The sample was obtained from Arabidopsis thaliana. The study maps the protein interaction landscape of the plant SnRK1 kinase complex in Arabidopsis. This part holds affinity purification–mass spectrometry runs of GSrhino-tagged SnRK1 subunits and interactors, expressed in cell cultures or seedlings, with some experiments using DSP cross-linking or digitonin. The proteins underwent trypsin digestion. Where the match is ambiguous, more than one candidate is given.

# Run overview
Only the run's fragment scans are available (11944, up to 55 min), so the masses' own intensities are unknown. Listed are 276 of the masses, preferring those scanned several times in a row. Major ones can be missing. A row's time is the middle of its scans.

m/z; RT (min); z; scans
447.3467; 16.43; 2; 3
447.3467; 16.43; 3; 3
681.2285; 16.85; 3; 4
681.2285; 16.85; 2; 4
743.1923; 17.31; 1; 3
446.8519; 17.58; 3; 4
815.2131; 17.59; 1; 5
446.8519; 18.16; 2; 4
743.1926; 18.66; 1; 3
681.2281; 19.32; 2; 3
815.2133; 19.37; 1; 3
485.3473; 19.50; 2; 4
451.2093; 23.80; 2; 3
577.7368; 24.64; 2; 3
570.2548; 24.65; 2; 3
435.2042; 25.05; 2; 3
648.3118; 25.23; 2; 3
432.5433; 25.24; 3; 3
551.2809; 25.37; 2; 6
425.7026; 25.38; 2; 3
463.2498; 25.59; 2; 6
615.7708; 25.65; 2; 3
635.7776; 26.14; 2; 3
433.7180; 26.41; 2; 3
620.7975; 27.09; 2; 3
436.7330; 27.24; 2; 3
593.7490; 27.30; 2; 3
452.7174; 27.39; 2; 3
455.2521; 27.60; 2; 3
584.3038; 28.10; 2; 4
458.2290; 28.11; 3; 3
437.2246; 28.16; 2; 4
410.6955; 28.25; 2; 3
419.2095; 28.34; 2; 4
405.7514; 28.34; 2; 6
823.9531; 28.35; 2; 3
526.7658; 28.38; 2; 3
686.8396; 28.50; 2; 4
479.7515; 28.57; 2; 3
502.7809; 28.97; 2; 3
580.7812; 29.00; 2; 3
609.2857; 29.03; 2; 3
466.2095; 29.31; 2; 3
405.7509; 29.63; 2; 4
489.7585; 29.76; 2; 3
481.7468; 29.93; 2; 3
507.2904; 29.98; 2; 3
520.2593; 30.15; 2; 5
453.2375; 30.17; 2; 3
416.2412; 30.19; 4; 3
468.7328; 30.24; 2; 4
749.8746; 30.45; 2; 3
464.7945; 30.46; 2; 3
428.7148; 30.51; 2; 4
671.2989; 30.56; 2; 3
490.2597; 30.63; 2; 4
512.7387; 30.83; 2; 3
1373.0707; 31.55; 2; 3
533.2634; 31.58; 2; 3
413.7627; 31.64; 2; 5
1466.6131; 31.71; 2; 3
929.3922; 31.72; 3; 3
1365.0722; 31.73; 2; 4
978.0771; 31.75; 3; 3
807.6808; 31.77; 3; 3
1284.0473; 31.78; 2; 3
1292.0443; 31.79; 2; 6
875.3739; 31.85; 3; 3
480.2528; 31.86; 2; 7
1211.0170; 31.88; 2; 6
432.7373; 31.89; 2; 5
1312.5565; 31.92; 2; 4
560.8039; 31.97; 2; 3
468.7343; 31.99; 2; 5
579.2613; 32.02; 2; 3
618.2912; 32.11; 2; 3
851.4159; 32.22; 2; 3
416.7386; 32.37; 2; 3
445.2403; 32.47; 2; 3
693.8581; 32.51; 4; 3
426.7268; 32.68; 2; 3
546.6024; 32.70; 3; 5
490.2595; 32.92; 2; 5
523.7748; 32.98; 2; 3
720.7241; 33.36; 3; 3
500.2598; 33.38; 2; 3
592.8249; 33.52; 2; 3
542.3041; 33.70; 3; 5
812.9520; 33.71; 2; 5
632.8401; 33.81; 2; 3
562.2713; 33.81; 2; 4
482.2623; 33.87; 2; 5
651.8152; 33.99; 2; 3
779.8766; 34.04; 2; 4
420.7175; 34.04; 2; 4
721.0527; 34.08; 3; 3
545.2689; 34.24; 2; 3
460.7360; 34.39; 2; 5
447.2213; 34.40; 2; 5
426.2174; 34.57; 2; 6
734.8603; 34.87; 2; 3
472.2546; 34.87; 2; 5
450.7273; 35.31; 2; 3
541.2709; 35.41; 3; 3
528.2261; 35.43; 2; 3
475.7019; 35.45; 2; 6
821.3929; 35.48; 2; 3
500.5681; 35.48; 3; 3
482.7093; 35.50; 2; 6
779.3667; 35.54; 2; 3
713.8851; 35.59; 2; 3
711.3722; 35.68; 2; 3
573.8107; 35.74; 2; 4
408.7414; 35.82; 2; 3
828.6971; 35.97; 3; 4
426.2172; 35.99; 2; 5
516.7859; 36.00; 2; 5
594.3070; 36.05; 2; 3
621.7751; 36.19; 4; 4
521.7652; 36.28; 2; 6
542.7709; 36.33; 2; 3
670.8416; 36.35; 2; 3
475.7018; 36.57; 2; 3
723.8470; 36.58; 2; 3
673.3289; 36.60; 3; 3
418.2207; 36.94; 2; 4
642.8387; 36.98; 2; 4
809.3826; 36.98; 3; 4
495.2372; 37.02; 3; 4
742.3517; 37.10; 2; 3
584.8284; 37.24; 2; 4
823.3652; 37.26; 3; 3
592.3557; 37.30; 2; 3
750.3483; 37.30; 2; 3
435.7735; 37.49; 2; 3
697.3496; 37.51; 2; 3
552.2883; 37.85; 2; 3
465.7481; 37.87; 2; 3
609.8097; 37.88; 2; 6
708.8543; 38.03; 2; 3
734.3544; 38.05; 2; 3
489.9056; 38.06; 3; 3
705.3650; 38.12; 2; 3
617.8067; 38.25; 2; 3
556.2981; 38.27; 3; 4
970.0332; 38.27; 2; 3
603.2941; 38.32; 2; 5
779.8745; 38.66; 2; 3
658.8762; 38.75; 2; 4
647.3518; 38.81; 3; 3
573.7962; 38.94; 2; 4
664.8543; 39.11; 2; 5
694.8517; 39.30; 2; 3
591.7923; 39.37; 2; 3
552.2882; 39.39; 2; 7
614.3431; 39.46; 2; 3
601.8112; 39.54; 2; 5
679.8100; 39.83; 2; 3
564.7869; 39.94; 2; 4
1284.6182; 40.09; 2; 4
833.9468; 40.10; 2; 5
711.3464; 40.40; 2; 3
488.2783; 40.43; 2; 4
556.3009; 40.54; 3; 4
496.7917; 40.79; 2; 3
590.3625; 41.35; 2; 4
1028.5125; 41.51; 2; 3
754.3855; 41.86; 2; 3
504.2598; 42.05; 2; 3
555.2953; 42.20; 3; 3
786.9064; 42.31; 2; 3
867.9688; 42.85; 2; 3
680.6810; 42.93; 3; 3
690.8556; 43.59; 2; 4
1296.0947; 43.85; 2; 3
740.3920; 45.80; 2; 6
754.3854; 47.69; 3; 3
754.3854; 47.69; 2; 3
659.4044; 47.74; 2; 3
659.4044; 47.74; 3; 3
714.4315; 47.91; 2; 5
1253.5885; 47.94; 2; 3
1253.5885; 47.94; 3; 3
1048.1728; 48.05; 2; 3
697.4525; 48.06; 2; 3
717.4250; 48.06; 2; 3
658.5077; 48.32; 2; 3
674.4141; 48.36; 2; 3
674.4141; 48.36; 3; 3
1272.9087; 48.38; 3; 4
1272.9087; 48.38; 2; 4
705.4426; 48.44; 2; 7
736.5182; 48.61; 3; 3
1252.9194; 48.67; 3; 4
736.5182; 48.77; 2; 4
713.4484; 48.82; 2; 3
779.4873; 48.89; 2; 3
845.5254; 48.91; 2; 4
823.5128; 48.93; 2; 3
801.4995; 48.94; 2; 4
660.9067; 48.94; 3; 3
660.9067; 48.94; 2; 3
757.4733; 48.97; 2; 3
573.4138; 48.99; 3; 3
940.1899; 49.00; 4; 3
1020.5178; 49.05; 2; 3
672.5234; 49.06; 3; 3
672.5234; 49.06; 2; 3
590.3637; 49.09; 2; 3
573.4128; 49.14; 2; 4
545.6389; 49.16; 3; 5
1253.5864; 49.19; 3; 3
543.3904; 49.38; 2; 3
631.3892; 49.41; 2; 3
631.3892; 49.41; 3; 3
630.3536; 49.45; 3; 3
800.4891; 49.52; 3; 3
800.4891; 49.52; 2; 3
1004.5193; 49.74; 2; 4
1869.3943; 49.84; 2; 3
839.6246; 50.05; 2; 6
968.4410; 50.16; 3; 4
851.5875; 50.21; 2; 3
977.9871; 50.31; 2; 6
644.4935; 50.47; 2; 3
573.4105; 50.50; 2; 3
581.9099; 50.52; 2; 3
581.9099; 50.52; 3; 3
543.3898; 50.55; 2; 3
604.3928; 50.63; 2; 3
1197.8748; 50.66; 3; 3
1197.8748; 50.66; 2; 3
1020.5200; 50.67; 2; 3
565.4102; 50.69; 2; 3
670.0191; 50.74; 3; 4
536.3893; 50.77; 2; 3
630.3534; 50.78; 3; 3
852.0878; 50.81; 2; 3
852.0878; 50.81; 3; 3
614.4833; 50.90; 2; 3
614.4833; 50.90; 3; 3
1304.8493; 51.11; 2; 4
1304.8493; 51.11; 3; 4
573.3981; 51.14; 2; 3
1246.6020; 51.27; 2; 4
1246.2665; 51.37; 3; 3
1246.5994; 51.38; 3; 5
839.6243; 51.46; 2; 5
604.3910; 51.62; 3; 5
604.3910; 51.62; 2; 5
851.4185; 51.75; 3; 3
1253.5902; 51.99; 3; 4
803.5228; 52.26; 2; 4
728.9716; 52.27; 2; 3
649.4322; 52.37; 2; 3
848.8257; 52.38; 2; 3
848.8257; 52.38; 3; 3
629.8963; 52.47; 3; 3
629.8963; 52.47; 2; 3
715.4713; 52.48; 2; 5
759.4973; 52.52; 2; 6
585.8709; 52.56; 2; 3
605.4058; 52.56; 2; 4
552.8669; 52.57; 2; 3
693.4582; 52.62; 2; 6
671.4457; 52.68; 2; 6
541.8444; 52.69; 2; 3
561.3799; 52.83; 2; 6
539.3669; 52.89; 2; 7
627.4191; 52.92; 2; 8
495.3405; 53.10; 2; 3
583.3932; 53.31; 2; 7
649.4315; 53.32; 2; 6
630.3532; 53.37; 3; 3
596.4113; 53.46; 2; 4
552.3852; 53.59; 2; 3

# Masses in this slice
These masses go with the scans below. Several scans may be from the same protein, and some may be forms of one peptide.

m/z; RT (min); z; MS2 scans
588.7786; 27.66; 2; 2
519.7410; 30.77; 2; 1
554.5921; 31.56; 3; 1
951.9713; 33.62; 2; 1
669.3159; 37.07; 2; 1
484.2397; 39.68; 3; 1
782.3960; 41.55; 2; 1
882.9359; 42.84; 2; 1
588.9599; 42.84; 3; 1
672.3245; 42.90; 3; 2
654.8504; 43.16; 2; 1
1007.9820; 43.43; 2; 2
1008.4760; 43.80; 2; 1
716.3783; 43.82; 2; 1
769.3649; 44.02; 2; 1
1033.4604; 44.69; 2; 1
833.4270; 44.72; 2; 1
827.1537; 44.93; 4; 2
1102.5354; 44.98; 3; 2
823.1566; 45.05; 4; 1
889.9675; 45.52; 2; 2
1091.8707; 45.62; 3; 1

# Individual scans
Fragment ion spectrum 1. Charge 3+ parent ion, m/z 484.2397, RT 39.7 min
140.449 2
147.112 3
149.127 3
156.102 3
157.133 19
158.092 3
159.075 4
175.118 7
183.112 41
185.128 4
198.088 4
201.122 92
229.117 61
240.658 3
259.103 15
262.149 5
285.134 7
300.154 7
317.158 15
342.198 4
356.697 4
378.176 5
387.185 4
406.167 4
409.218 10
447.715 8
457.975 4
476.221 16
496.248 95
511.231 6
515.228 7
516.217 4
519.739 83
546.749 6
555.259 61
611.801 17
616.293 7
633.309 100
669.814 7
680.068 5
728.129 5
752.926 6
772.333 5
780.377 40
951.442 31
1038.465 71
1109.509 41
Proposed sequence: LDLASGNFHSFSR
Match probability: 0.99
Ion assignments: 157.133 internal-LA-CO, 158.092 y1-NH3, 159.075 internal-AS, 175.118 y1, 185.128 internal-LA, 201.122 a2, 229.117 b2, 259.103 internal-SGN, 262.149 y2, 285.134 internal-FH, 300.154 internal-DLA, 317.158 y5^2, 342.198 b3, 387.185 internal-DLAS, 409.218 y3, 447.715 y7^2, 476.221 y8^2, 496.248 y4, 511.231 y9-NH3^2, 519.739 y9^2, 546.749 y10-NH3^2, 555.259 y10^2, 611.801 y11^2, 633.309 y5, 780.377 y6, 951.442 y8, 1038.465 y9, 1109.509 y10

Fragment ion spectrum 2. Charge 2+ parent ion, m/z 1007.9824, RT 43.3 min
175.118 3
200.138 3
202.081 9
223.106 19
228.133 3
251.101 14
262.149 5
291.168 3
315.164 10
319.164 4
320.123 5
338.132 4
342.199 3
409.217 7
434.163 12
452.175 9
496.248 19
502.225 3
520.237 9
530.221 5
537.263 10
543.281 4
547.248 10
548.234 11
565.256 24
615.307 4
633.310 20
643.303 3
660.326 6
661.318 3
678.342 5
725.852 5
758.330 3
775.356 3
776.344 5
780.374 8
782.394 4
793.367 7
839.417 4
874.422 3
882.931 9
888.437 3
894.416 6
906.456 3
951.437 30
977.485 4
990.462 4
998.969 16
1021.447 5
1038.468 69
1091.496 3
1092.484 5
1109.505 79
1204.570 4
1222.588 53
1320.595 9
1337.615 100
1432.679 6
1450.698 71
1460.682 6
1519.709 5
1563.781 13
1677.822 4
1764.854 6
Compared with scan 1, this peptide measures about 564.25 Da heavier. Recurring here: that scan's y2, y3, y4, y5, y6, y8, y9 and y10. Shifted by that mass: that scan's b2 to 793.367 (b7 here), b3 to 906.456 (b8 here).
Proposed sequence: SYSNLLDLASGNFHSFSR
Match probability: 0.99
Ion assignments: 175.118 y1, 200.138 internal-NL-CO, 202.081 internal-SN, 223.106 a2, 228.133 internal-NL, 251.101 b2, 262.149 y2, 315.164 internal-SNL, 320.123 b3-H2O, 338.132 b3, 342.199 internal-LLD, 409.217 y3, 434.163 b4-H2O, 452.175 b4, 496.248 y4, 537.263 a5, 547.248 b5-H2O, 548.234 b5-NH3, 565.256 b5, 633.310 y5, 660.326 b6-H2O, 661.318 b6-NH3, 678.342 b6, 725.852 y13^2, 775.356 b7-H2O, 776.344 b7-NH3, 780.374 y6, 782.394 y14^2, 793.367 b7, 839.417 y15^2, 874.422 y16-NH3^2, 882.931 y16^2, 888.437 b8-H2O, 894.416 y7, 906.456 b8, 951.437 y8, 977.485 b9, 998.969 prec-H2O^2, 1021.447 y9-NH3, 1038.468 y9, 1091.496 y10-H2O, 1092.484 y10-NH3, 1109.505 y10, 1204.570 y11-H2O, 1222.588 y11, 1320.595 y12-NH3, 1337.615 y12, 1432.679 y13-H2O, 1450.698 y13, 1519.709 b14, 1563.781 y14, 1677.822 y15, 1764.854 y16

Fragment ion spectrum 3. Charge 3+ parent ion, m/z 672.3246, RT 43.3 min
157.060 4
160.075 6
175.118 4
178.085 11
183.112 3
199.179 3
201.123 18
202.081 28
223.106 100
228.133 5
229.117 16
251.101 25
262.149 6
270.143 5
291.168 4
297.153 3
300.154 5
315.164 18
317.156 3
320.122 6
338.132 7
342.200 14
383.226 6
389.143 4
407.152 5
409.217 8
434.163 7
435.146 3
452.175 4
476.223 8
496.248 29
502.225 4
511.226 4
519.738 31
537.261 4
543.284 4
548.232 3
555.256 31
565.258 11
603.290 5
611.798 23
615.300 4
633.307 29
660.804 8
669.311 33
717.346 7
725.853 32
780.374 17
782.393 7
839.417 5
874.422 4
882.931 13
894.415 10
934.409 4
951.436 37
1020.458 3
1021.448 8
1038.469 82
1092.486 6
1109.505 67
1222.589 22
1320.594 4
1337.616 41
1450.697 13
Same neutral mass as scan 2, at another charge and at about the same time. Shared peaks include scan 2's y10, y11, y12, y13, y13^2, y14^2, y15^2 and y16^2.
Proposed sequence: SYSNLLDLASGNFHSFSR
Match probability: 0.99
Ion assignments: 175.118 y1, 201.123 internal-LD-CO, 202.081 internal-SN, 223.106 a2, 228.133 internal-NL, 229.117 internal-LD, 251.101 b2, 262.149 y2, 297.153 internal-SNL-H2O, 300.154 internal-DLA, 315.164 internal-SNL, 317.156 y5^2, 320.122 b3-H2O, 338.132 b3, 342.200 internal-LLD, 409.217 y3, 434.163 b4-H2O, 435.146 b4-NH3, 452.175 b4, 476.223 y8^2, 496.248 y4, 511.226 y9-NH3^2, 519.738 y9^2, 537.261 a5, 548.232 b5-NH3, 555.256 y10^2, 565.258 b5, 603.290 y11-NH3^2, 611.798 y11^2, 615.300 y5-H2O, 633.307 y5, 660.804 y12-NH3^2, 669.311 y12^2, 717.346 y13-NH3^2, 725.853 y13^2, 780.374 y6, 782.393 y14^2, 839.417 y15^2, 874.422 y16-NH3^2, 882.931 y16^2, 894.415 y7, 934.409 y8-NH3, 951.436 y8, 1020.458 y9-H2O, 1021.448 y9-NH3, 1038.469 y9, 1092.486 y10-NH3, 1109.505 y10, 1222.589 y11, 1320.594 y12-NH3, 1337.616 y12, 1450.697 y13

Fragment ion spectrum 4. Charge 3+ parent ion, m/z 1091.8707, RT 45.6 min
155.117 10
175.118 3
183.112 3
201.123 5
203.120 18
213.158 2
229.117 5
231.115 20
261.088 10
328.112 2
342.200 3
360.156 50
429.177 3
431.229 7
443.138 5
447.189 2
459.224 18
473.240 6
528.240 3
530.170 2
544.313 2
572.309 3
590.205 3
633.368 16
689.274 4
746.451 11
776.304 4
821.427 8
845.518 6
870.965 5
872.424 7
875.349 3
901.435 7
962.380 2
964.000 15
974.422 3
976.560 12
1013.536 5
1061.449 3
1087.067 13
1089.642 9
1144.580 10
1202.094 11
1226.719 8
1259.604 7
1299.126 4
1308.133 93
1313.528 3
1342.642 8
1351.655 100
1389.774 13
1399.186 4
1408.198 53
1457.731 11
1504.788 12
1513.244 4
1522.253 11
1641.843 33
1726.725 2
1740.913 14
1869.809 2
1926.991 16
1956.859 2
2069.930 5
Proposed sequence: VMEVISPDDDFVWVHDYHLMVLPTFLR
Match probability: 0.99
Ion assignments: 175.118 y1, 183.112 internal-IS-H2O, 201.123 internal-IS, 203.120 a2, 213.158 internal-VI, 229.117 internal-EV, 231.115 b2, 261.088 internal-ME, 328.112 internal-PDD, 342.200 internal-EVI, 360.156 b3, 431.229 a4, 443.138 internal-PDDD, 459.224 b4, 473.240 internal-MEVI, 544.313 a5, 572.309 b5, 590.205 internal-PDDDF, 633.368 y5, 689.274 internal-PDDDFV, 746.451 y6, 821.427 y13^2, 845.518 y7, 870.965 y14^2, 964.000 y15^2, 976.560 y8, 1013.536 y16^2, 1087.067 y17^2, 1089.642 y9, 1144.580 y18^2, 1202.094 y19^2, 1259.604 y20^2, 1299.126 y21-H2O^2, 1308.133 y21^2, 1342.642 y22-H2O^2, 1351.655 y22^2, 1389.774 y11, 1399.186 y23-H2O^2, 1408.198 y23^2, 1457.731 y24^2, 1504.788 y12, 1513.244 y25-H2O^2, 1522.253 y25^2, 1641.843 y13, 1740.913 y14, 1926.991 y15

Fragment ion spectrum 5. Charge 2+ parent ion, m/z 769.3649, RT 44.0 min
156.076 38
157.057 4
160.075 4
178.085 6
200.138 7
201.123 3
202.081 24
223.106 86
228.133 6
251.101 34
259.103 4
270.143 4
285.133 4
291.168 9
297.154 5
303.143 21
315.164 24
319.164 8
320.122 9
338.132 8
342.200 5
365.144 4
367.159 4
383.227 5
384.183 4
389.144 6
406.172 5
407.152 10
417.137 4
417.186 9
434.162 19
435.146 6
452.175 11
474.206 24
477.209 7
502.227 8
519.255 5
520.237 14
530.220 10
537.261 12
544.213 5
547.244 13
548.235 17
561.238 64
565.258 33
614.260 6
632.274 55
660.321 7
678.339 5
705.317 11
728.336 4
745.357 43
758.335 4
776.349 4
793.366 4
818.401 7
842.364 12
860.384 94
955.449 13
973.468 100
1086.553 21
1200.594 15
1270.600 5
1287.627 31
Relative to scan 2, the neutral mass is about 477.23 Da lighter. Shared peaks include that scan's b2, b3, b4, b5, b6 and b7. Shifted by that mass: that scan's y5 to 156.076 (y1 here), y6 to 303.143 (y2 here), y7 to 417.186 (y3 here), y8 to 474.206 (y4 here), y9 to 561.238 (y5 here).
Proposed sequence: SYSNLLDLASGNFH
Match probability: 0.99
Ion assignments: 156.076 y1, 200.138 internal-NL-CO, 202.081 internal-SN, 223.106 a2, 228.133 internal-NL, 251.101 b2, 259.103 internal-SGN, 285.133 y2-H2O, 297.154 internal-SNL-H2O, 303.143 y2, 315.164 internal-SNL, 320.122 b3-H2O, 338.132 b3, 342.200 internal-LLD, 365.144 internal-YSN, 406.172 internal-SGNF, 417.186 y3, 434.162 b4-H2O, 435.146 b4-NH3, 452.175 b4, 474.206 y4, 537.261 a5, 544.213 y5-NH3, 547.244 b5-H2O, 548.235 b5-NH3, 561.238 y5, 565.258 b5, 614.260 y6-H2O, 632.274 y6, 678.339 b6, 728.336 y7-NH3, 745.357 y7, 793.366 b7, 860.384 y8, 955.449 y9-H2O, 973.468 y9, 1086.553 y10, 1200.594 y11, 1270.600 y12-NH3, 1287.627 y12

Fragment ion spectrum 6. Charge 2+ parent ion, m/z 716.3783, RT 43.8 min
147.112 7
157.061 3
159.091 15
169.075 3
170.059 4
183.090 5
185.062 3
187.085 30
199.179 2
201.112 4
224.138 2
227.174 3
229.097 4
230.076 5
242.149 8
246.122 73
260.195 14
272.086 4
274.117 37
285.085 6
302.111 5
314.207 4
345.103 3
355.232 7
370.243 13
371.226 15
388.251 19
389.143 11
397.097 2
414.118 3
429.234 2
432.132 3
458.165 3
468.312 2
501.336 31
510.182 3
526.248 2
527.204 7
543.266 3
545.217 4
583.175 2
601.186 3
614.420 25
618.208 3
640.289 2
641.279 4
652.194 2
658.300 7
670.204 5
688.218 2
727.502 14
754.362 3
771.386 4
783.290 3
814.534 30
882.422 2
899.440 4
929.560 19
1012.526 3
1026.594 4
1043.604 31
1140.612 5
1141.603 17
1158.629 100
Proposed sequence: SWDNDSLLLQLK
Match probability: 0.99
Ion assignments: 147.112 y1, 159.091 immonium W, 199.179 internal-LL-CO, 227.174 internal-LL, 230.076 internal-DN, 242.149 internal-LQ, 246.122 a2, 260.195 y2, 274.117 b2, 302.111 internal-WD, 314.207 internal-SLL, 345.103 internal-DND, 355.232 internal-LLQ, 370.243 y3-H2O, 371.226 y3-NH3, 388.251 y3, 389.143 b3, 429.234 internal-DSLL, 432.132 internal-DNDS, 468.312 internal-LLLQ, 501.336 y4, 601.186 b5-NH3, 614.420 y5, 618.208 b5, 688.218 b6-NH3, 727.502 y6, 814.534 y7, 929.560 y8, 1043.604 y9, 1140.612 y10-H2O, 1141.603 y10-NH3, 1158.629 y10

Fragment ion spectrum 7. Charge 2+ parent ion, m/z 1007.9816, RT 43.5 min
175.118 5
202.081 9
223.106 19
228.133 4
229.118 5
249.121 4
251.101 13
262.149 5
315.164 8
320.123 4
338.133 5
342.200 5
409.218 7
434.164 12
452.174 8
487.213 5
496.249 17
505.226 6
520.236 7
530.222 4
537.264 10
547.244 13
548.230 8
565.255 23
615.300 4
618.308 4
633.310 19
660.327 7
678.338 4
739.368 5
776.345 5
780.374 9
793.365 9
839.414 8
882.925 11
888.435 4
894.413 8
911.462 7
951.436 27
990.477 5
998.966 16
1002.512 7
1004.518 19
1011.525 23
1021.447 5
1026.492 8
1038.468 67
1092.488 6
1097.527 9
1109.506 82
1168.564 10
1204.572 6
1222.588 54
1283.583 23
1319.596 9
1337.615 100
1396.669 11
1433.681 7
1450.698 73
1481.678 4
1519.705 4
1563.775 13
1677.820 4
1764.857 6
Same precursor as scan 2 and at about the same time. Shared peaks include that scan's y11, y12, y13, y14, y15, y15^2, y16 and y16^2.
Proposed sequence: SYSNLLDLASGNFHSFSR
Match probability: 0.99
Ion assignments: 175.118 y1, 202.081 internal-SN, 223.106 a2, 228.133 internal-NL, 229.118 internal-LD, 251.101 b2, 262.149 y2, 315.164 internal-SNL, 320.123 b3-H2O, 338.133 b3, 342.200 internal-LLD, 409.218 y3, 434.164 b4-H2O, 452.174 b4, 496.249 y4, 537.264 a5, 547.244 b5-H2O, 548.230 b5-NH3, 565.255 b5, 615.300 y5-H2O, 633.310 y5, 660.327 b6-H2O, 678.338 b6, 776.345 b7-NH3, 780.374 y6, 793.365 b7, 839.414 y15^2, 882.925 y16^2, 888.435 b8-H2O, 894.413 y7, 951.436 y8, 998.966 prec-H2O^2, 1021.447 y9-NH3, 1038.468 y9, 1092.488 y10-NH3, 1109.506 y10, 1204.572 y11-H2O, 1222.588 y11, 1319.596 y12-H2O, 1337.615 y12, 1433.681 y13-NH3, 1450.698 y13, 1519.705 b14, 1563.775 y14, 1677.820 y15, 1764.857 y16

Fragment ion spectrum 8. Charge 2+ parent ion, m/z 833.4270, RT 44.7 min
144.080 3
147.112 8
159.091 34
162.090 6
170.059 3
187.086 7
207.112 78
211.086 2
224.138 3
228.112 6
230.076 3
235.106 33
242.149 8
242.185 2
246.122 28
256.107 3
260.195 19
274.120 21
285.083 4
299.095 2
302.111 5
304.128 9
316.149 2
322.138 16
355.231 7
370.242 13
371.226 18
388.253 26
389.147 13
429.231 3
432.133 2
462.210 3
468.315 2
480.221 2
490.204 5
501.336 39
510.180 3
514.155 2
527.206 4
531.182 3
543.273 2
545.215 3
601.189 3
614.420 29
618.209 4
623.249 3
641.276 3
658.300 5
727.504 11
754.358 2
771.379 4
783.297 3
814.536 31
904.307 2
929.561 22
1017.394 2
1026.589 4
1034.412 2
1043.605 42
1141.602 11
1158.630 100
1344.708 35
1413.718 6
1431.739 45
Relative to scan 6, this peptide measures about 234.10 Da heavier. The peaks in common include that scan's y3, y4, y5, y6, y7, y8, y9 and y10.
Proposed sequence: SFSWDNDSLLLQLK
Match probability: 0.99
Ion assignments: 147.112 y1, 159.091 immonium W, 207.112 a2, 230.076 internal-DN, 235.106 b2, 242.149 internal-LQ, 242.185 y2-H2O, 260.195 y2, 302.111 internal-WD, 304.128 b3-H2O, 316.149 internal-DSL, 322.138 b3, 355.231 internal-LLQ, 370.242 y3-H2O, 371.226 y3-NH3, 388.253 y3, 429.231 internal-DSLL, 432.133 internal-DNDS, 468.315 internal-LLLQ, 490.204 b4-H2O, 501.336 y4, 531.182 internal-WDND, 614.420 y5, 727.504 y6, 814.536 y7, 929.561 y8, 1034.412 b9-H2O, 1043.605 y9, 1141.602 y10-NH3, 1158.630 y10, 1344.708 y11, 1413.718 y12-H2O, 1431.739 y12

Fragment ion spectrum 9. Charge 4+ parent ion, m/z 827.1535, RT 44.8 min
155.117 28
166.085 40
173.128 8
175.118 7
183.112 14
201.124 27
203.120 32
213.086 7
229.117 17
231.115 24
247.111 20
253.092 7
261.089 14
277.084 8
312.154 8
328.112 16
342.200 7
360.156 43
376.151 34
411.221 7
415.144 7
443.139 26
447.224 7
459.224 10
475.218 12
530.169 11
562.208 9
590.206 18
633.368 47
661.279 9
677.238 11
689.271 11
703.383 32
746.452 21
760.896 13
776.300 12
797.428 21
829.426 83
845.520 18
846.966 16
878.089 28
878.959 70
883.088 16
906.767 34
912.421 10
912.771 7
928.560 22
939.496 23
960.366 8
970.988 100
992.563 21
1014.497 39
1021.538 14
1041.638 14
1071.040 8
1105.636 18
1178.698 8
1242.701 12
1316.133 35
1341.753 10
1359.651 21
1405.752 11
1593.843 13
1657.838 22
Relative to scan 4, the neutral mass is about 31.99 Da heavier. Shared peaks include scan 4's y1, y5, y6 and y7.
Proposed sequence: VM[Oxidation]EVISPDDDFVWVHDYHLM[Oxidation]VLPTFLR
Match probability: 0.99
Ion assignments: 173.128 internal-IS-CO, 175.118 y1, 183.112 b2-CH4SO, 201.124 internal-IS, 213.086 internal-PD, 229.117 internal-EV, 247.111 b2, 253.092 internal-HD, 277.084 internal-M[Oxidation]E, 312.154 b3-CH4SO, 328.112 internal-PDD, 342.200 internal-EVI, 376.151 b3, 411.221 b4-CH4SO, 415.144 internal-SPDD, 443.139 internal-PDDD, 447.224 a4, 475.218 b4, 590.206 internal-PDDDF, 633.368 y5, 689.271 internal-PDDDFV, 703.383 y11^2, 746.452 y6, 760.896 y12^2, 797.428 y13-CH4SO^2, 829.426 y13^2, 845.520 y7, 846.966 y14-CH4SO^2, 878.959 y14^2, 906.767 y22^3, 928.560 y8-CH4SO, 992.563 y8, 1021.538 y16^2, 1041.638 y9-CH4SO, 1105.636 y9, 1178.698 y10-CH4SO, 1242.701 y10, 1316.133 y21^2, 1341.753 y11-CH4SO, 1359.651 y22^2, 1405.752 y11, 1593.843 y13-CH4SO, 1657.838 y13

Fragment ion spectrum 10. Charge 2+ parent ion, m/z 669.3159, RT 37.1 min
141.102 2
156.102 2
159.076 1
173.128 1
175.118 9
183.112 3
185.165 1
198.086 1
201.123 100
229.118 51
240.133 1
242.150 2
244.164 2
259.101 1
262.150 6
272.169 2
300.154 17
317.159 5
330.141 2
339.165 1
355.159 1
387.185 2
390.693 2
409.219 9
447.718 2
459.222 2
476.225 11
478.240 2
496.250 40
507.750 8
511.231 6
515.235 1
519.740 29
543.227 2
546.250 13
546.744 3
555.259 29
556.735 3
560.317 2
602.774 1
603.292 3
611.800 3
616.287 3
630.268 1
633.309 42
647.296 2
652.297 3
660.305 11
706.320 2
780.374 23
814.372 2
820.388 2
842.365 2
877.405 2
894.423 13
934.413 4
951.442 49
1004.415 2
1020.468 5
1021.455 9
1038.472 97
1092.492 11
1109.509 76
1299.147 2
Against scan 1, this peptide measures about 113.08 Da lighter. Shared peaks include that scan's y7^2, y8, y8^2, y9, y9^2, y10, y10^2 and y11^2. Moved by the same mass: that scan's b3 to 229.118 (b2 here).
Proposed sequence: DLASGNFHSFSR
Match probability: 0.99
Ion assignments: 159.076 internal-AS, 175.118 y1, 201.123 a2, 229.118 b2, 259.101 internal-SGN, 262.150 y2, 300.154 b3, 330.141 internal-ASGN, 387.185 b4, 390.693 y6^2, 409.219 y3, 447.718 y7^2, 476.225 y8^2, 478.240 y4-H2O, 496.250 y4, 511.231 y9-NH3^2, 519.740 y9^2, 546.250 y10-H2O^2, 546.744 y10-NH3^2, 555.259 y10^2, 603.292 y11-NH3^2, 611.800 y11^2, 616.287 y5-NH3, 633.309 y5, 660.305 prec-H2O^2, 780.374 y6, 894.423 y7, 934.413 y8-NH3, 951.442 y8, 1020.468 y9-H2O, 1021.455 y9-NH3, 1038.472 y9, 1092.492 y10-NH3, 1109.509 y10

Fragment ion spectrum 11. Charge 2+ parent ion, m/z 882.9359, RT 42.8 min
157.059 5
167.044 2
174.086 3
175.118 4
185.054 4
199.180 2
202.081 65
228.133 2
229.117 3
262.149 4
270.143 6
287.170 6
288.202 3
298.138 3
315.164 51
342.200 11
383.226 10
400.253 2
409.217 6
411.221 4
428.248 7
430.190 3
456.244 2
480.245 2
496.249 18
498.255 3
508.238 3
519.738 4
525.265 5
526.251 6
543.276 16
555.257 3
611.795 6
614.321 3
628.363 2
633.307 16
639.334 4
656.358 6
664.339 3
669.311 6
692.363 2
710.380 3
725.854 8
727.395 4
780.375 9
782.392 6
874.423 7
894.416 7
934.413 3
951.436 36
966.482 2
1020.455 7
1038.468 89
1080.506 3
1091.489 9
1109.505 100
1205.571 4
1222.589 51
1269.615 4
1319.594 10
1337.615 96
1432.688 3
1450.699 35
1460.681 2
Compared with scan 7, the neutral mass is about 250.09 Da lighter. Recurring here: that scan's y6, y7, y8, y9, y10, y11, y12 and y13. Moved by the same mass: scan 7's b4 to 202.081 (b2 here), b5 to 315.164 (b3 here), b6 to 428.248 (b4 here), b7 to 543.276 (b5 here), b14 to 1269.615 (b12 here).
Proposed sequence: SNLLDLASGNFHSFSR
Match probability: 0.99
Ion assignments: 174.086 a2, 175.118 y1, 185.054 b2-NH3, 202.081 b2, 228.133 internal-NL, 229.117 internal-LD, 262.149 y2, 287.170 a3, 298.138 b3-NH3, 315.164 b3, 342.200 internal-LLD, 400.253 a4, 409.217 y3, 411.221 b4-NH3, 428.248 b4, 456.244 internal-NLLD, 496.249 y4, 519.738 y9^2, 525.265 b5-H2O, 526.251 b5-NH3, 543.276 b5, 555.257 y10^2, 611.795 y11^2, 628.363 a6, 633.307 y5, 639.334 b6-NH3, 656.358 b6, 669.311 y12^2, 725.854 y13^2, 727.395 b7, 780.375 y6, 782.392 y14^2, 874.423 prec-NH3^2, 894.416 y7, 934.413 y8-NH3, 951.436 y8, 1020.455 y9-H2O, 1038.468 y9, 1091.489 y10-H2O, 1109.505 y10, 1205.571 y11-NH3, 1222.589 y11, 1269.615 b12, 1319.594 y12-H2O, 1337.615 y12, 1432.688 y13-H2O, 1450.699 y13

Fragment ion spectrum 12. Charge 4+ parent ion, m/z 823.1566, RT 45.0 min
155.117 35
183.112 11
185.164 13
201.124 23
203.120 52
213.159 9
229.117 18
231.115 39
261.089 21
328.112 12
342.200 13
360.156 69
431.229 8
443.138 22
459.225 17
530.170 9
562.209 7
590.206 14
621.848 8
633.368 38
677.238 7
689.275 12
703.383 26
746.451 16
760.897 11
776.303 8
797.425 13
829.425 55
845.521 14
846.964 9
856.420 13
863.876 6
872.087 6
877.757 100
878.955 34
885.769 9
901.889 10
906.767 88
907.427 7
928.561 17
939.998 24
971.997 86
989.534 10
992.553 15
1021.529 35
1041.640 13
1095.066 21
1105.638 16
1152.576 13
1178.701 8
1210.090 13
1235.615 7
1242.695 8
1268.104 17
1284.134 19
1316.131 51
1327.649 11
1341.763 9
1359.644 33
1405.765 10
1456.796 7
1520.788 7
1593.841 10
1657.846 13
Relative to scan 9, this peptide measures about 15.99 Da lighter. Shared peaks include scan 9's y12^2, y13, y13^2, y14^2, y16^2, y21^2, y22^2 and y22^3. Moved by the same mass: scan 9's b3 to 360.156, b4 to 459.225.
Proposed sequence: VMEVISPDDDFVWVHDYHLM[Oxidation]VLPTFLR
Match probability: 0.99
Ion assignments: 183.112 internal-IS-H2O, 185.164 internal-VI-CO, 201.124 internal-IS, 203.120 a2, 213.159 internal-VI, 229.117 internal-EV, 231.115 b2, 261.089 internal-ME, 328.112 internal-PDD, 342.200 internal-EVI, 360.156 b3, 431.229 a4, 443.138 internal-PDDD, 459.225 b4, 590.206 internal-PDDDF, 621.848 y10^2, 633.368 y5, 689.275 internal-PDDDFV, 703.383 y11^2, 746.451 y6, 760.897 y12^2, 797.425 y13-CH4SO^2, 829.425 y13^2, 845.521 y7, 846.964 y14-CH4SO^2, 877.757 y21^3, 878.955 y14^2, 906.767 y22^3, 928.561 y8-CH4SO, 939.998 y15-CH4SO^2, 971.997 y15^2, 989.534 y16-CH4SO^2, 992.553 y8, 1021.529 y16^2, 1041.640 y9-CH4SO, 1095.066 y17^2, 1105.638 y9, 1152.576 y18^2, 1178.701 y10-CH4SO, 1210.090 y19^2, 1242.695 y10, 1284.134 y21-CH4SO^2, 1316.131 y21^2, 1327.649 y22-CH4SO^2, 1341.763 y11-CH4SO, 1359.644 y22^2, 1405.765 y11, 1520.788 y12, 1593.841 y13-CH4SO, 1657.846 y13

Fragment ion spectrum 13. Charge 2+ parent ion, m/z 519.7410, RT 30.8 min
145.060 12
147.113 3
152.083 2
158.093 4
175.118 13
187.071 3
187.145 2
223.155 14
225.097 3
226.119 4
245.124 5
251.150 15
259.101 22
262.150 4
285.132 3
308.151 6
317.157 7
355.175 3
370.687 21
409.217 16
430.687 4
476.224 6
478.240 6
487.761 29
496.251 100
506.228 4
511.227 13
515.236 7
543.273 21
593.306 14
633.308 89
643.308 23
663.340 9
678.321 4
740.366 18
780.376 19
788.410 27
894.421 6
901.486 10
Relative to scan 10, the neutral mass is about 299.15 Da lighter. Shared peaks include that scan's y1, y2, y3, y4, y5, y6, y7 and y8^2.
Proposed sequence: SGNFHSFSR
Match probability: 0.99
Ion assignments: 145.060 b2, 158.093 y1-NH3, 175.118 y1, 225.097 internal-HS, 245.124 y2-NH3, 259.101 b3, 262.150 y2, 285.132 internal-FH, 308.151 y5-H2O^2, 317.157 y5^2, 409.217 y3, 476.224 y8^2, 478.240 y4-H2O, 496.251 y4, 511.227 prec-NH3^2, 633.308 y5, 780.376 y6, 894.421 y7

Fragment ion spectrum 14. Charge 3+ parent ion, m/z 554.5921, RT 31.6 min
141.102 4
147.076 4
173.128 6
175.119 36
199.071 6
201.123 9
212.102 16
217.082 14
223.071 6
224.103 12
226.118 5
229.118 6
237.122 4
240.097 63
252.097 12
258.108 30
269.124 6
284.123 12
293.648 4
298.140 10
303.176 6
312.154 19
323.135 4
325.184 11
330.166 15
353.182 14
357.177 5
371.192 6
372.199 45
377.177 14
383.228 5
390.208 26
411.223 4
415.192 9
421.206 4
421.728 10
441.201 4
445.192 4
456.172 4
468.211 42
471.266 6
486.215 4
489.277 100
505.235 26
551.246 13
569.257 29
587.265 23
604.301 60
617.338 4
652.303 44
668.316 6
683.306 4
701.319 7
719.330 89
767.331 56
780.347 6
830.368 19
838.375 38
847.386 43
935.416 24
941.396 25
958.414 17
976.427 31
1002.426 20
Proposed sequence: EQIDTVEQDDVSQR
Match probability: 0.99
Ion assignments: 173.128 internal-TV-CO, 175.119 y1, 199.071 internal-DT-H2O, 201.123 internal-TV, 217.082 internal-DT, 229.118 internal-ID, 240.097 b2-H2O, 258.108 b2, 293.648 y5-H2O^2, 303.176 y2, 312.154 internal-IDT-H2O, 330.166 internal-IDT, 353.182 b3-H2O, 357.177 internal-QID, 371.192 b3, 372.199 y3-H2O, 390.208 y3, 415.192 y7-H2O^2, 445.192 internal-DTVE, 468.211 b4-H2O, 471.266 y4-H2O, 486.215 b4, 489.277 y4, 569.257 b5-H2O, 587.265 b5, 604.301 y5, 668.316 b6-H2O, 701.319 y6-H2O, 719.330 y6, 830.368 y7-NH3, 847.386 y7, 958.414 y8-H2O, 976.427 y8

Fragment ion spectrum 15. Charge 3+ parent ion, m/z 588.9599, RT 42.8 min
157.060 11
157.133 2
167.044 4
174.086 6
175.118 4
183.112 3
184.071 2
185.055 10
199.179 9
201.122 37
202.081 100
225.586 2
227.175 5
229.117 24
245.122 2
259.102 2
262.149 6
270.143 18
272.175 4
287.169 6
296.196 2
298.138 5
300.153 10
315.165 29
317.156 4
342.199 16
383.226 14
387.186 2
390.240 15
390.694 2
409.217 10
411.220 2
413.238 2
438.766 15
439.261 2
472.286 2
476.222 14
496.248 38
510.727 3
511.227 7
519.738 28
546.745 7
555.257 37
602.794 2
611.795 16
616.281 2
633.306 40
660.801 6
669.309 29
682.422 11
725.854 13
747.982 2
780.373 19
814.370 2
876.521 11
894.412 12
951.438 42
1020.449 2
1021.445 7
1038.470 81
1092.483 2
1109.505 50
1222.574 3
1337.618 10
Same neutral mass as scan 11, at another charge and at about the same time. The peaks in common include scan 11's y9, y9^2, y10, y10^2, y11^2, y12, y12^2 and y13^2.
Proposed sequence: SNLLDLASGNFHSFSR
Match probability: 0.99
Ion assignments: 174.086 a2, 175.118 y1, 184.071 b2-H2O, 185.055 b2-NH3, 199.179 internal-LL-CO, 201.122 internal-LD-CO, 202.081 b2, 227.175 internal-LL, 229.117 internal-LD, 245.122 y2-NH3, 259.102 internal-SGN, 262.149 y2, 287.169 a3, 298.138 b3-NH3, 300.153 internal-DLA, 315.165 b3, 317.156 y5^2, 342.199 internal-LLD, 387.186 internal-DLAS, 390.694 y6^2, 409.217 y3, 411.220 b4-NH3, 413.238 internal-LDLA, 476.222 y8^2, 496.248 y4, 511.227 y9-NH3^2, 519.738 y9^2, 546.745 y10-NH3^2, 555.257 y10^2, 602.794 y11-H2O^2, 611.795 y11^2, 616.281 y5-NH3, 633.306 y5, 660.801 y12-NH3^2, 669.309 y12^2, 725.854 y13^2, 780.373 y6, 894.412 y7, 951.438 y8, 1020.449 y9-H2O, 1021.445 y9-NH3, 1038.470 y9, 1092.483 y10-NH3, 1109.505 y10, 1337.618 y12

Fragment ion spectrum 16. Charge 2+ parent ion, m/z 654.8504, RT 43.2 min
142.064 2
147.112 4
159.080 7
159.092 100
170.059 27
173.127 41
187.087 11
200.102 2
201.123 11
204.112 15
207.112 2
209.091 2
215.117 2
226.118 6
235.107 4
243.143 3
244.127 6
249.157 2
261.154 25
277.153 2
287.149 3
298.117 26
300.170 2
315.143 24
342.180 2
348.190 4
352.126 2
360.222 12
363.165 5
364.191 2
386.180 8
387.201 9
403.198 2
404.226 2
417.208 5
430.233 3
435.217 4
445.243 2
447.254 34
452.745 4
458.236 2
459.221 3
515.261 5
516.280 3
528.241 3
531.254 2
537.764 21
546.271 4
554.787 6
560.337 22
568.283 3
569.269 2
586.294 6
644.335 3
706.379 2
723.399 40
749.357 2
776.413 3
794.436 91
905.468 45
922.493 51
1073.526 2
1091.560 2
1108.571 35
Proposed sequence: SLWQAYLSVNK
Match probability: 0.99
Ion assignments: 147.112 y1, 159.092 immonium W, 173.127 a2, 200.102 internal-QA, 201.123 b2, 207.112 internal-AY-CO, 235.107 internal-AY, 243.143 y2-H2O, 244.127 y2-NH3, 249.157 internal-YL-CO, 261.154 y2, 277.153 internal-YL, 287.149 internal-WQ-CO, 300.170 internal-LW, 315.143 internal-WQ, 348.190 internal-AYL, 360.222 y3, 363.165 internal-QAY, 386.180 internal-WQA, 387.201 b3, 447.254 y4, 452.745 y8-H2O^2, 515.261 b4, 546.271 y9-NH3^2, 554.787 y9^2, 560.337 y5, 568.283 b5-H2O, 569.269 b5-NH3, 586.294 b5, 706.379 y6-NH3, 723.399 y6, 749.357 b6, 794.436 y7, 905.468 y8-NH3, 922.493 y8, 1108.571 y9

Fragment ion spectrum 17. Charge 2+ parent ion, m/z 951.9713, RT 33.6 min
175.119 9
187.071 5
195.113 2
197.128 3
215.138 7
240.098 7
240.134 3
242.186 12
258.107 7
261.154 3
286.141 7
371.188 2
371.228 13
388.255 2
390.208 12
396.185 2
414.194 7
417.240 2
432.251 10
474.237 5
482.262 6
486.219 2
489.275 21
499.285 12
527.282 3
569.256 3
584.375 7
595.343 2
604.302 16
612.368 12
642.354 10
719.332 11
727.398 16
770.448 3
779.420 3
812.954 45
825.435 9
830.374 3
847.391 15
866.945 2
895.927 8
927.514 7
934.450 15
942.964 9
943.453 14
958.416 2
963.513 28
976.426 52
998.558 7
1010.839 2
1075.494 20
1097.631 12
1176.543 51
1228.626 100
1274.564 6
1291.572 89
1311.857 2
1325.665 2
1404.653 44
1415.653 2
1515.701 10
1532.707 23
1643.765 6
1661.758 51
Relative to scan 14, this peptide measures about 241.17 Da heavier. Shared peaks include scan 14's y1, y3, y4, y5, y6, y7 and y8. Moved by the same mass: scan 14's b2 to 499.285 (b4 here), b3 to 612.368 (b5 here), b4 to 727.398 (b6 here).
Proposed sequence: LKEQIDTVEQDDVSQR
Match probability: 0.99
Ion assignments: 175.119 y1, 240.098 internal-EQ-H2O, 242.186 b2, 258.107 internal-EQ, 371.188 internal-EQI, 371.228 b3, 390.208 y3, 482.262 b4-NH3, 486.219 internal-EQID, 489.275 y4, 499.285 b4, 584.375 a5, 595.343 b5-NH3, 604.302 y5, 612.368 b5, 719.332 y6, 727.398 b6, 847.391 y7, 927.514 b8, 942.964 prec-H2O^2, 943.453 prec-NH3^2, 958.416 y8-H2O, 976.426 y8, 1075.494 y9, 1176.543 y10, 1291.572 y11, 1404.653 y12, 1515.701 y13-NH3, 1532.707 y13, 1643.765 y14-H2O, 1661.758 y14

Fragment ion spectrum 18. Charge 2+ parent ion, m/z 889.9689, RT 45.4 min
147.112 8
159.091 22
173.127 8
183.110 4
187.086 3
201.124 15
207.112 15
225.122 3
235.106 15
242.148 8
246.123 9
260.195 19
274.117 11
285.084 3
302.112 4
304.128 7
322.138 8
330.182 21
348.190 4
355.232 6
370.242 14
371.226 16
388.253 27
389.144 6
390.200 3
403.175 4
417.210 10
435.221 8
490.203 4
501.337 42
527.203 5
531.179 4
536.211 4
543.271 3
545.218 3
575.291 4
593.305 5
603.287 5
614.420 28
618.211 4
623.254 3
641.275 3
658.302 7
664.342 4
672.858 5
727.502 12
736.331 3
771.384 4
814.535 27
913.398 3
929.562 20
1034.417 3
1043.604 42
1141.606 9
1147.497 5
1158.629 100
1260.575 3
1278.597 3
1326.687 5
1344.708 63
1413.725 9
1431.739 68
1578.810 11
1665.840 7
Compared with scan 8, the neutral mass is about 113.08 Da heavier. Recurring here: that scan's y5, y6, y7, y8, y9, y10, y11 and y12. Shifted by that mass: scan 8's b2 to 348.190 (b3 here), b3 to 435.221 (b4 here).
Proposed sequence: LSFSWDNDSLLLQLK
Match probability: 0.99
Ion assignments: 147.112 y1, 159.091 immonium W, 173.127 a2, 183.110 b2-H2O, 201.124 b2, 207.112 internal-SF-CO, 235.106 internal-SF, 242.148 internal-LQ, 246.123 internal-SW-CO, 260.195 y2, 274.117 internal-SW, 302.112 internal-WD, 304.128 internal-SFS-H2O, 322.138 internal-SFS, 330.182 b3-H2O, 348.190 b3, 355.232 internal-LLQ, 370.242 y3-H2O, 371.226 y3-NH3, 388.253 y3, 389.144 internal-SWD, 417.210 b4-H2O, 435.221 b4, 501.337 y4, 531.179 internal-WDND, 536.211 internal-FSWD, 603.287 b5-H2O, 614.420 y5, 664.342 y11-NH3^2, 672.858 y11^2, 727.502 y6, 736.331 b6, 814.535 y7, 929.562 y8, 1034.417 b9-H2O, 1043.604 y9, 1141.606 y10-NH3, 1147.497 b10-H2O, 1158.629 y10, 1260.575 b11-H2O, 1278.597 b11, 1326.687 y11-H2O, 1344.708 y11, 1413.725 y12-H2O, 1431.739 y12, 1578.810 y13, 1665.840 y14

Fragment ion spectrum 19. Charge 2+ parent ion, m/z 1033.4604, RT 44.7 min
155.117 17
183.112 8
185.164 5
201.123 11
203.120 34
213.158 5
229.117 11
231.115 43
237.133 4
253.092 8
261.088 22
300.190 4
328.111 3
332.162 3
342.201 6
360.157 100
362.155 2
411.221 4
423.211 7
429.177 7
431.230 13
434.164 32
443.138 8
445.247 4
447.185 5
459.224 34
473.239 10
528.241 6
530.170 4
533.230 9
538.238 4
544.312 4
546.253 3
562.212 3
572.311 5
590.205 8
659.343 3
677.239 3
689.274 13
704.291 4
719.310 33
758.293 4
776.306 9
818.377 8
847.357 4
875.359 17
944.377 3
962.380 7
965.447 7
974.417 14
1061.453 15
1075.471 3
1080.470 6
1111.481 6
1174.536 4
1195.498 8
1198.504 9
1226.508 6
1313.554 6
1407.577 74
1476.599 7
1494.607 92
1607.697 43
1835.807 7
Relative to scan 4, the neutral mass is about 1207.68 Da lighter. Shared peaks include that scan's b2, b3, b4 and b5. Moved by the same mass, divided by the ion's charge: that scan's y13 to 434.164 (y3 here), y14 to 533.230 (y4 here), y15 to 719.310 (y5 here), y21^2 to 704.291 (y11^2 here).
Proposed sequence: VMEVISPDDDFVWVHDY
Match probability: 0.99
Ion assignments: 183.112 internal-IS-H2O, 185.164 internal-VI-CO, 201.123 internal-IS, 203.120 a2, 213.158 internal-VI, 229.117 internal-EV, 231.115 b2, 237.133 internal-VH, 253.092 internal-HD, 261.088 internal-ME, 300.190 internal-VIS, 328.111 internal-PDD, 332.162 a3, 342.201 internal-EVI, 360.157 b3, 423.211 internal-WVH, 431.230 a4, 434.164 y3, 443.138 internal-PDDD, 459.224 b4, 473.239 internal-MEVI, 533.230 y4, 538.238 internal-WVHD, 544.312 a5, 572.311 b5, 590.205 internal-PDDDF, 659.343 b6, 689.274 internal-PDDDFV, 704.291 y11^2, 719.310 y5, 818.377 y6, 965.447 y7, 1080.470 y8, 1195.498 y9, 1407.577 y11, 1476.599 y12-H2O, 1494.607 y12, 1607.697 y13, 1835.807 y15

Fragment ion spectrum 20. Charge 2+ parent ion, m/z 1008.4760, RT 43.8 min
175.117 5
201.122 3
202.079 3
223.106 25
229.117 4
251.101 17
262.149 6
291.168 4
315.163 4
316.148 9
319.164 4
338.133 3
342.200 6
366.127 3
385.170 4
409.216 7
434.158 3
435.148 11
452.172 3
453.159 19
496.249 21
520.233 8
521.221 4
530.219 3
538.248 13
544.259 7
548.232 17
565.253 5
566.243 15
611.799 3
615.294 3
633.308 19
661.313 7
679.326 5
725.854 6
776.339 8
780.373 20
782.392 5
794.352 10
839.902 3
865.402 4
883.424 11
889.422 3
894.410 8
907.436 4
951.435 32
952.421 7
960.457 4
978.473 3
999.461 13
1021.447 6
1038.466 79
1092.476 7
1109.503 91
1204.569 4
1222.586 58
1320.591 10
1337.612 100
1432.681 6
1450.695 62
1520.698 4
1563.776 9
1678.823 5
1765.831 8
Compared with scan 3, the neutral mass is about 0.99 Da heavier. Shared peaks include that scan's y9, y10, y11, y11^2, y12, y13, y13^2 and y14^2. Moved by the same mass, divided by the ion's charge: that scan's b4 to 453.159, b5 to 566.243, y15^2 to 839.902, y16^2 to 883.424.
Proposed sequence: SYSN[Deamidated]LLDLASGNFHSFSR
Match probability: 0.99
Ion assignments: 175.117 y1, 201.122 internal-N[Deamidated]L-CO, 223.106 a2, 229.117 internal-N[Deamidated]L, 251.101 b2, 262.149 y2, 316.148 internal-SN[Deamidated]L, 338.133 b3, 342.200 internal-N[Deamidated]LL, 366.127 internal-YSN[Deamidated], 409.216 y3, 435.148 b4-H2O, 453.159 b4, 496.249 y4, 538.248 a5, 548.232 b5-H2O, 566.243 b5, 611.799 y11^2, 615.294 y5-H2O, 633.308 y5, 661.313 b6-H2O, 679.326 b6, 725.854 y13^2, 776.339 b7-H2O, 780.373 y6, 782.392 y14^2, 794.352 b7, 839.902 y15^2, 883.424 y16^2, 889.422 b8-H2O, 894.410 y7, 907.436 b8, 951.435 y8, 960.457 b9-H2O, 978.473 b9, 999.461 prec-H2O^2, 1021.447 y9-NH3, 1038.466 y9, 1092.476 y10-NH3, 1109.503 y10, 1204.569 y11-H2O, 1222.586 y11, 1320.591 y12-NH3, 1337.612 y12, 1432.681 y13-H2O, 1450.695 y13, 1520.698 b14, 1563.776 y14, 1678.823 y15, 1765.831 y16

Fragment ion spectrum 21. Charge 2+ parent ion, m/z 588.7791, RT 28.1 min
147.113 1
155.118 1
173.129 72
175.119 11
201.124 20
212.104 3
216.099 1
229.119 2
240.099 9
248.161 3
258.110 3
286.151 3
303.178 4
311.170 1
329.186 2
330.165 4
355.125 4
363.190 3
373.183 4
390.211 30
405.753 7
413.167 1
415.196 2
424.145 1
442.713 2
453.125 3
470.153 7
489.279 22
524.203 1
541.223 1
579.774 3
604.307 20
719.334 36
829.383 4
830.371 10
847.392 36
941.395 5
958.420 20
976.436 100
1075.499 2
Against scan 14, the neutral mass is about 485.21 Da lighter. Shared peaks include scan 14's y1, y2, y3, y4, y5, y6, y7 and y8.
Proposed sequence: TVEQDDVSQR
Match probability: 0.99
Ion assignments: 173.129 a2, 175.119 y1, 201.124 b2, 216.099 internal-SQ, 229.119 internal-VE, 240.099 internal-EQ-H2O, 258.110 internal-EQ, 286.151 y2-NH3, 303.178 y2, 330.165 b3, 373.183 y3-NH3, 390.211 y3, 415.196 y7-H2O^2, 489.279 y4, 579.774 prec-H2O^2, 604.307 y5, 719.334 y6, 829.383 y7-H2O, 830.371 y7-NH3, 847.392 y7, 958.420 y8-H2O, 976.436 y8, 1075.499 y9

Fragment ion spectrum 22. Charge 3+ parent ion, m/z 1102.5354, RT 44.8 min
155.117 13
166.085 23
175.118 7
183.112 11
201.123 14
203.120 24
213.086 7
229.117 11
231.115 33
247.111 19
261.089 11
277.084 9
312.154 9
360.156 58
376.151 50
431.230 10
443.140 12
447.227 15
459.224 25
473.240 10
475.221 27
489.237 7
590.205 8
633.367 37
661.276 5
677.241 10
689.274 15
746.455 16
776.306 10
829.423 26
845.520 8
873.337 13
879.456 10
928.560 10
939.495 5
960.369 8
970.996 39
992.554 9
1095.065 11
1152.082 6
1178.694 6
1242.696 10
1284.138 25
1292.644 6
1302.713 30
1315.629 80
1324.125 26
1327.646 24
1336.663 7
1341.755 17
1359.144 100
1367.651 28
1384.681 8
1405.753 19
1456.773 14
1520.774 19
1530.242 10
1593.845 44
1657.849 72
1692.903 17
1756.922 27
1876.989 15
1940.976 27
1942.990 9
Same neutral mass as scan 9, at another charge and at about the same time. The peaks in common include scan 9's y5, y6, y7, y8, y10, y11, y13 and y13^2.
Proposed sequence: VM[Oxidation]EVISPDDDFVWVHDYHLM[Oxidation]VLPTFLR
Match probability: 0.65
Runners-up: VMEVISP[Oxidation]DDDFVWVHDYHLM[Oxidation]VLPTFLR 0.35
Ion assignments under the best match: 175.118 y1, 183.112 b2-CH4SO, 247.111 b2, 312.154 b3-CH4SO, 376.151 b3, 443.140 internal-PDDD, 447.227 a4, 475.221 b4, 489.237 internal-M[Oxidation]EVI, 590.205 internal-PDDDF, 633.367 y5, 689.274 internal-PDDDFV, 746.455 y6, 829.423 y13^2, 845.520 y7, 928.560 y8-CH4SO, 992.554 y8, 1095.065 y17^2, 1178.694 y10-CH4SO, 1242.696 y10, 1341.755 y11-CH4SO, 1405.753 y11, 1520.774 y12, 1530.242 y25^2, 1593.845 y13-CH4SO, 1657.849 y13, 1692.903 y14-CH4SO, 1756.922 y14, 1942.990 y15

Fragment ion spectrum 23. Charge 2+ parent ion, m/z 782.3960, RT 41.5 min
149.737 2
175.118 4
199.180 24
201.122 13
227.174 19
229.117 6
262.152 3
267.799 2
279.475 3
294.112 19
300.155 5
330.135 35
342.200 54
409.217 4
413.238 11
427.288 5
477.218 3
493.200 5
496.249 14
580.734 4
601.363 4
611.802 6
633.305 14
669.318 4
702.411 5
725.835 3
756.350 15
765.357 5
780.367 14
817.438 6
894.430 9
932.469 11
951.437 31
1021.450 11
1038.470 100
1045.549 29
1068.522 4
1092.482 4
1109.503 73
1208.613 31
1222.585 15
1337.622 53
Against scan 1, the neutral mass is about 113.08 Da heavier. Recurring here: that scan's y3, y4, y5, y6, y8, y9, y10 and y11^2. Moved by the same mass: that scan's b2 to 342.200 (b3 here).
Proposed sequence: LLDLASGNFHSFSR
Match probability: 0.99
Ion assignments: 175.118 y1, 199.180 a2, 201.122 internal-LD-CO, 227.174 b2, 229.117 internal-LD, 262.152 y2, 300.155 internal-DLA, 342.200 b3, 409.217 y3, 413.238 internal-LDLA, 496.249 y4, 611.802 y11^2, 633.305 y5, 669.318 y12^2, 780.367 y6, 894.430 y7, 951.437 y8, 1021.450 y9-NH3, 1038.470 y9, 1068.522 b10, 1092.482 y10-NH3, 1109.503 y10, 1222.585 y11, 1337.622 y12

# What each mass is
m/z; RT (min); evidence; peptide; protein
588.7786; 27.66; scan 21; TVEQDDVSQR; TPS5
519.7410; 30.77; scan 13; SGNFHSFSR; TPS5
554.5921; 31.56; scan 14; EQIDTVEQDDVSQR; TPS5
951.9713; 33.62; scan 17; LKEQIDTVEQDDVSQR; TPS5
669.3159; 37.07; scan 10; DLASGNFHSFSR; TPS5
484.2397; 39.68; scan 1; LDLASGNFHSFSR; TPS5
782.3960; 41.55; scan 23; LLDLASGNFHSFSR; TPS5
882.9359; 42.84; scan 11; SNLLDLASGNFHSFSR; TPS5
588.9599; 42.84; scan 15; SNLLDLASGNFHSFSR; TPS5
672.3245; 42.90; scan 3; SYSNLLDLASGNFHSFSR; TPS5
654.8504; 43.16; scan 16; SLWQAYLSVNK; TPS5
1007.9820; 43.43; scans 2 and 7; SYSNLLDLASGNFHSFSR; TPS5
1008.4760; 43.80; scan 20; SYSN[Deamidated]LLDLASGNFHSFSR; TPS5
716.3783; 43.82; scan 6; SWDNDSLLLQLK; TPS5
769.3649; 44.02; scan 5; SYSNLLDLASGNFH; TPS5
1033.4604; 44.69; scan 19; VMEVISPDDDFVWVHDY; TPS5
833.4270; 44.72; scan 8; SFSWDNDSLLLQLK; TPS5
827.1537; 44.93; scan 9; VM[Oxidation]EVISPDDDFVWVHDYHLM[Oxidation]VLPTFLR; TPS5
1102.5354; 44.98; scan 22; VM[Oxidation]EVISPDDDFVWVHDYHLM[Oxidation]VLPTFLR (site uncertain); TPS5
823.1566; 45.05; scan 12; VMEVISPDDDFVWVHDYHLM[Oxidation]VLPTFLR; TPS5
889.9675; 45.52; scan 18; LSFSWDNDSLLLQLK; TPS5
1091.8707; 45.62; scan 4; VMEVISPDDDFVWVHDYHLMVLPTFLR; TPS5

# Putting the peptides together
- Scans 1, 2, 3, 4, 5, 6, 7, 8, 9, 10, 11, 12, 13, 14, 15, 16, 17, 18, 19, 20, 21, 22 and 23: 16 peptides of Alpha,alpha-trehalose-phosphate synthase [UDP-forming] 5 (TPS5, O23617). These scans cover residues 5-22, 81-95, 110-125, 175-185 and 191-217 of its 862 residues.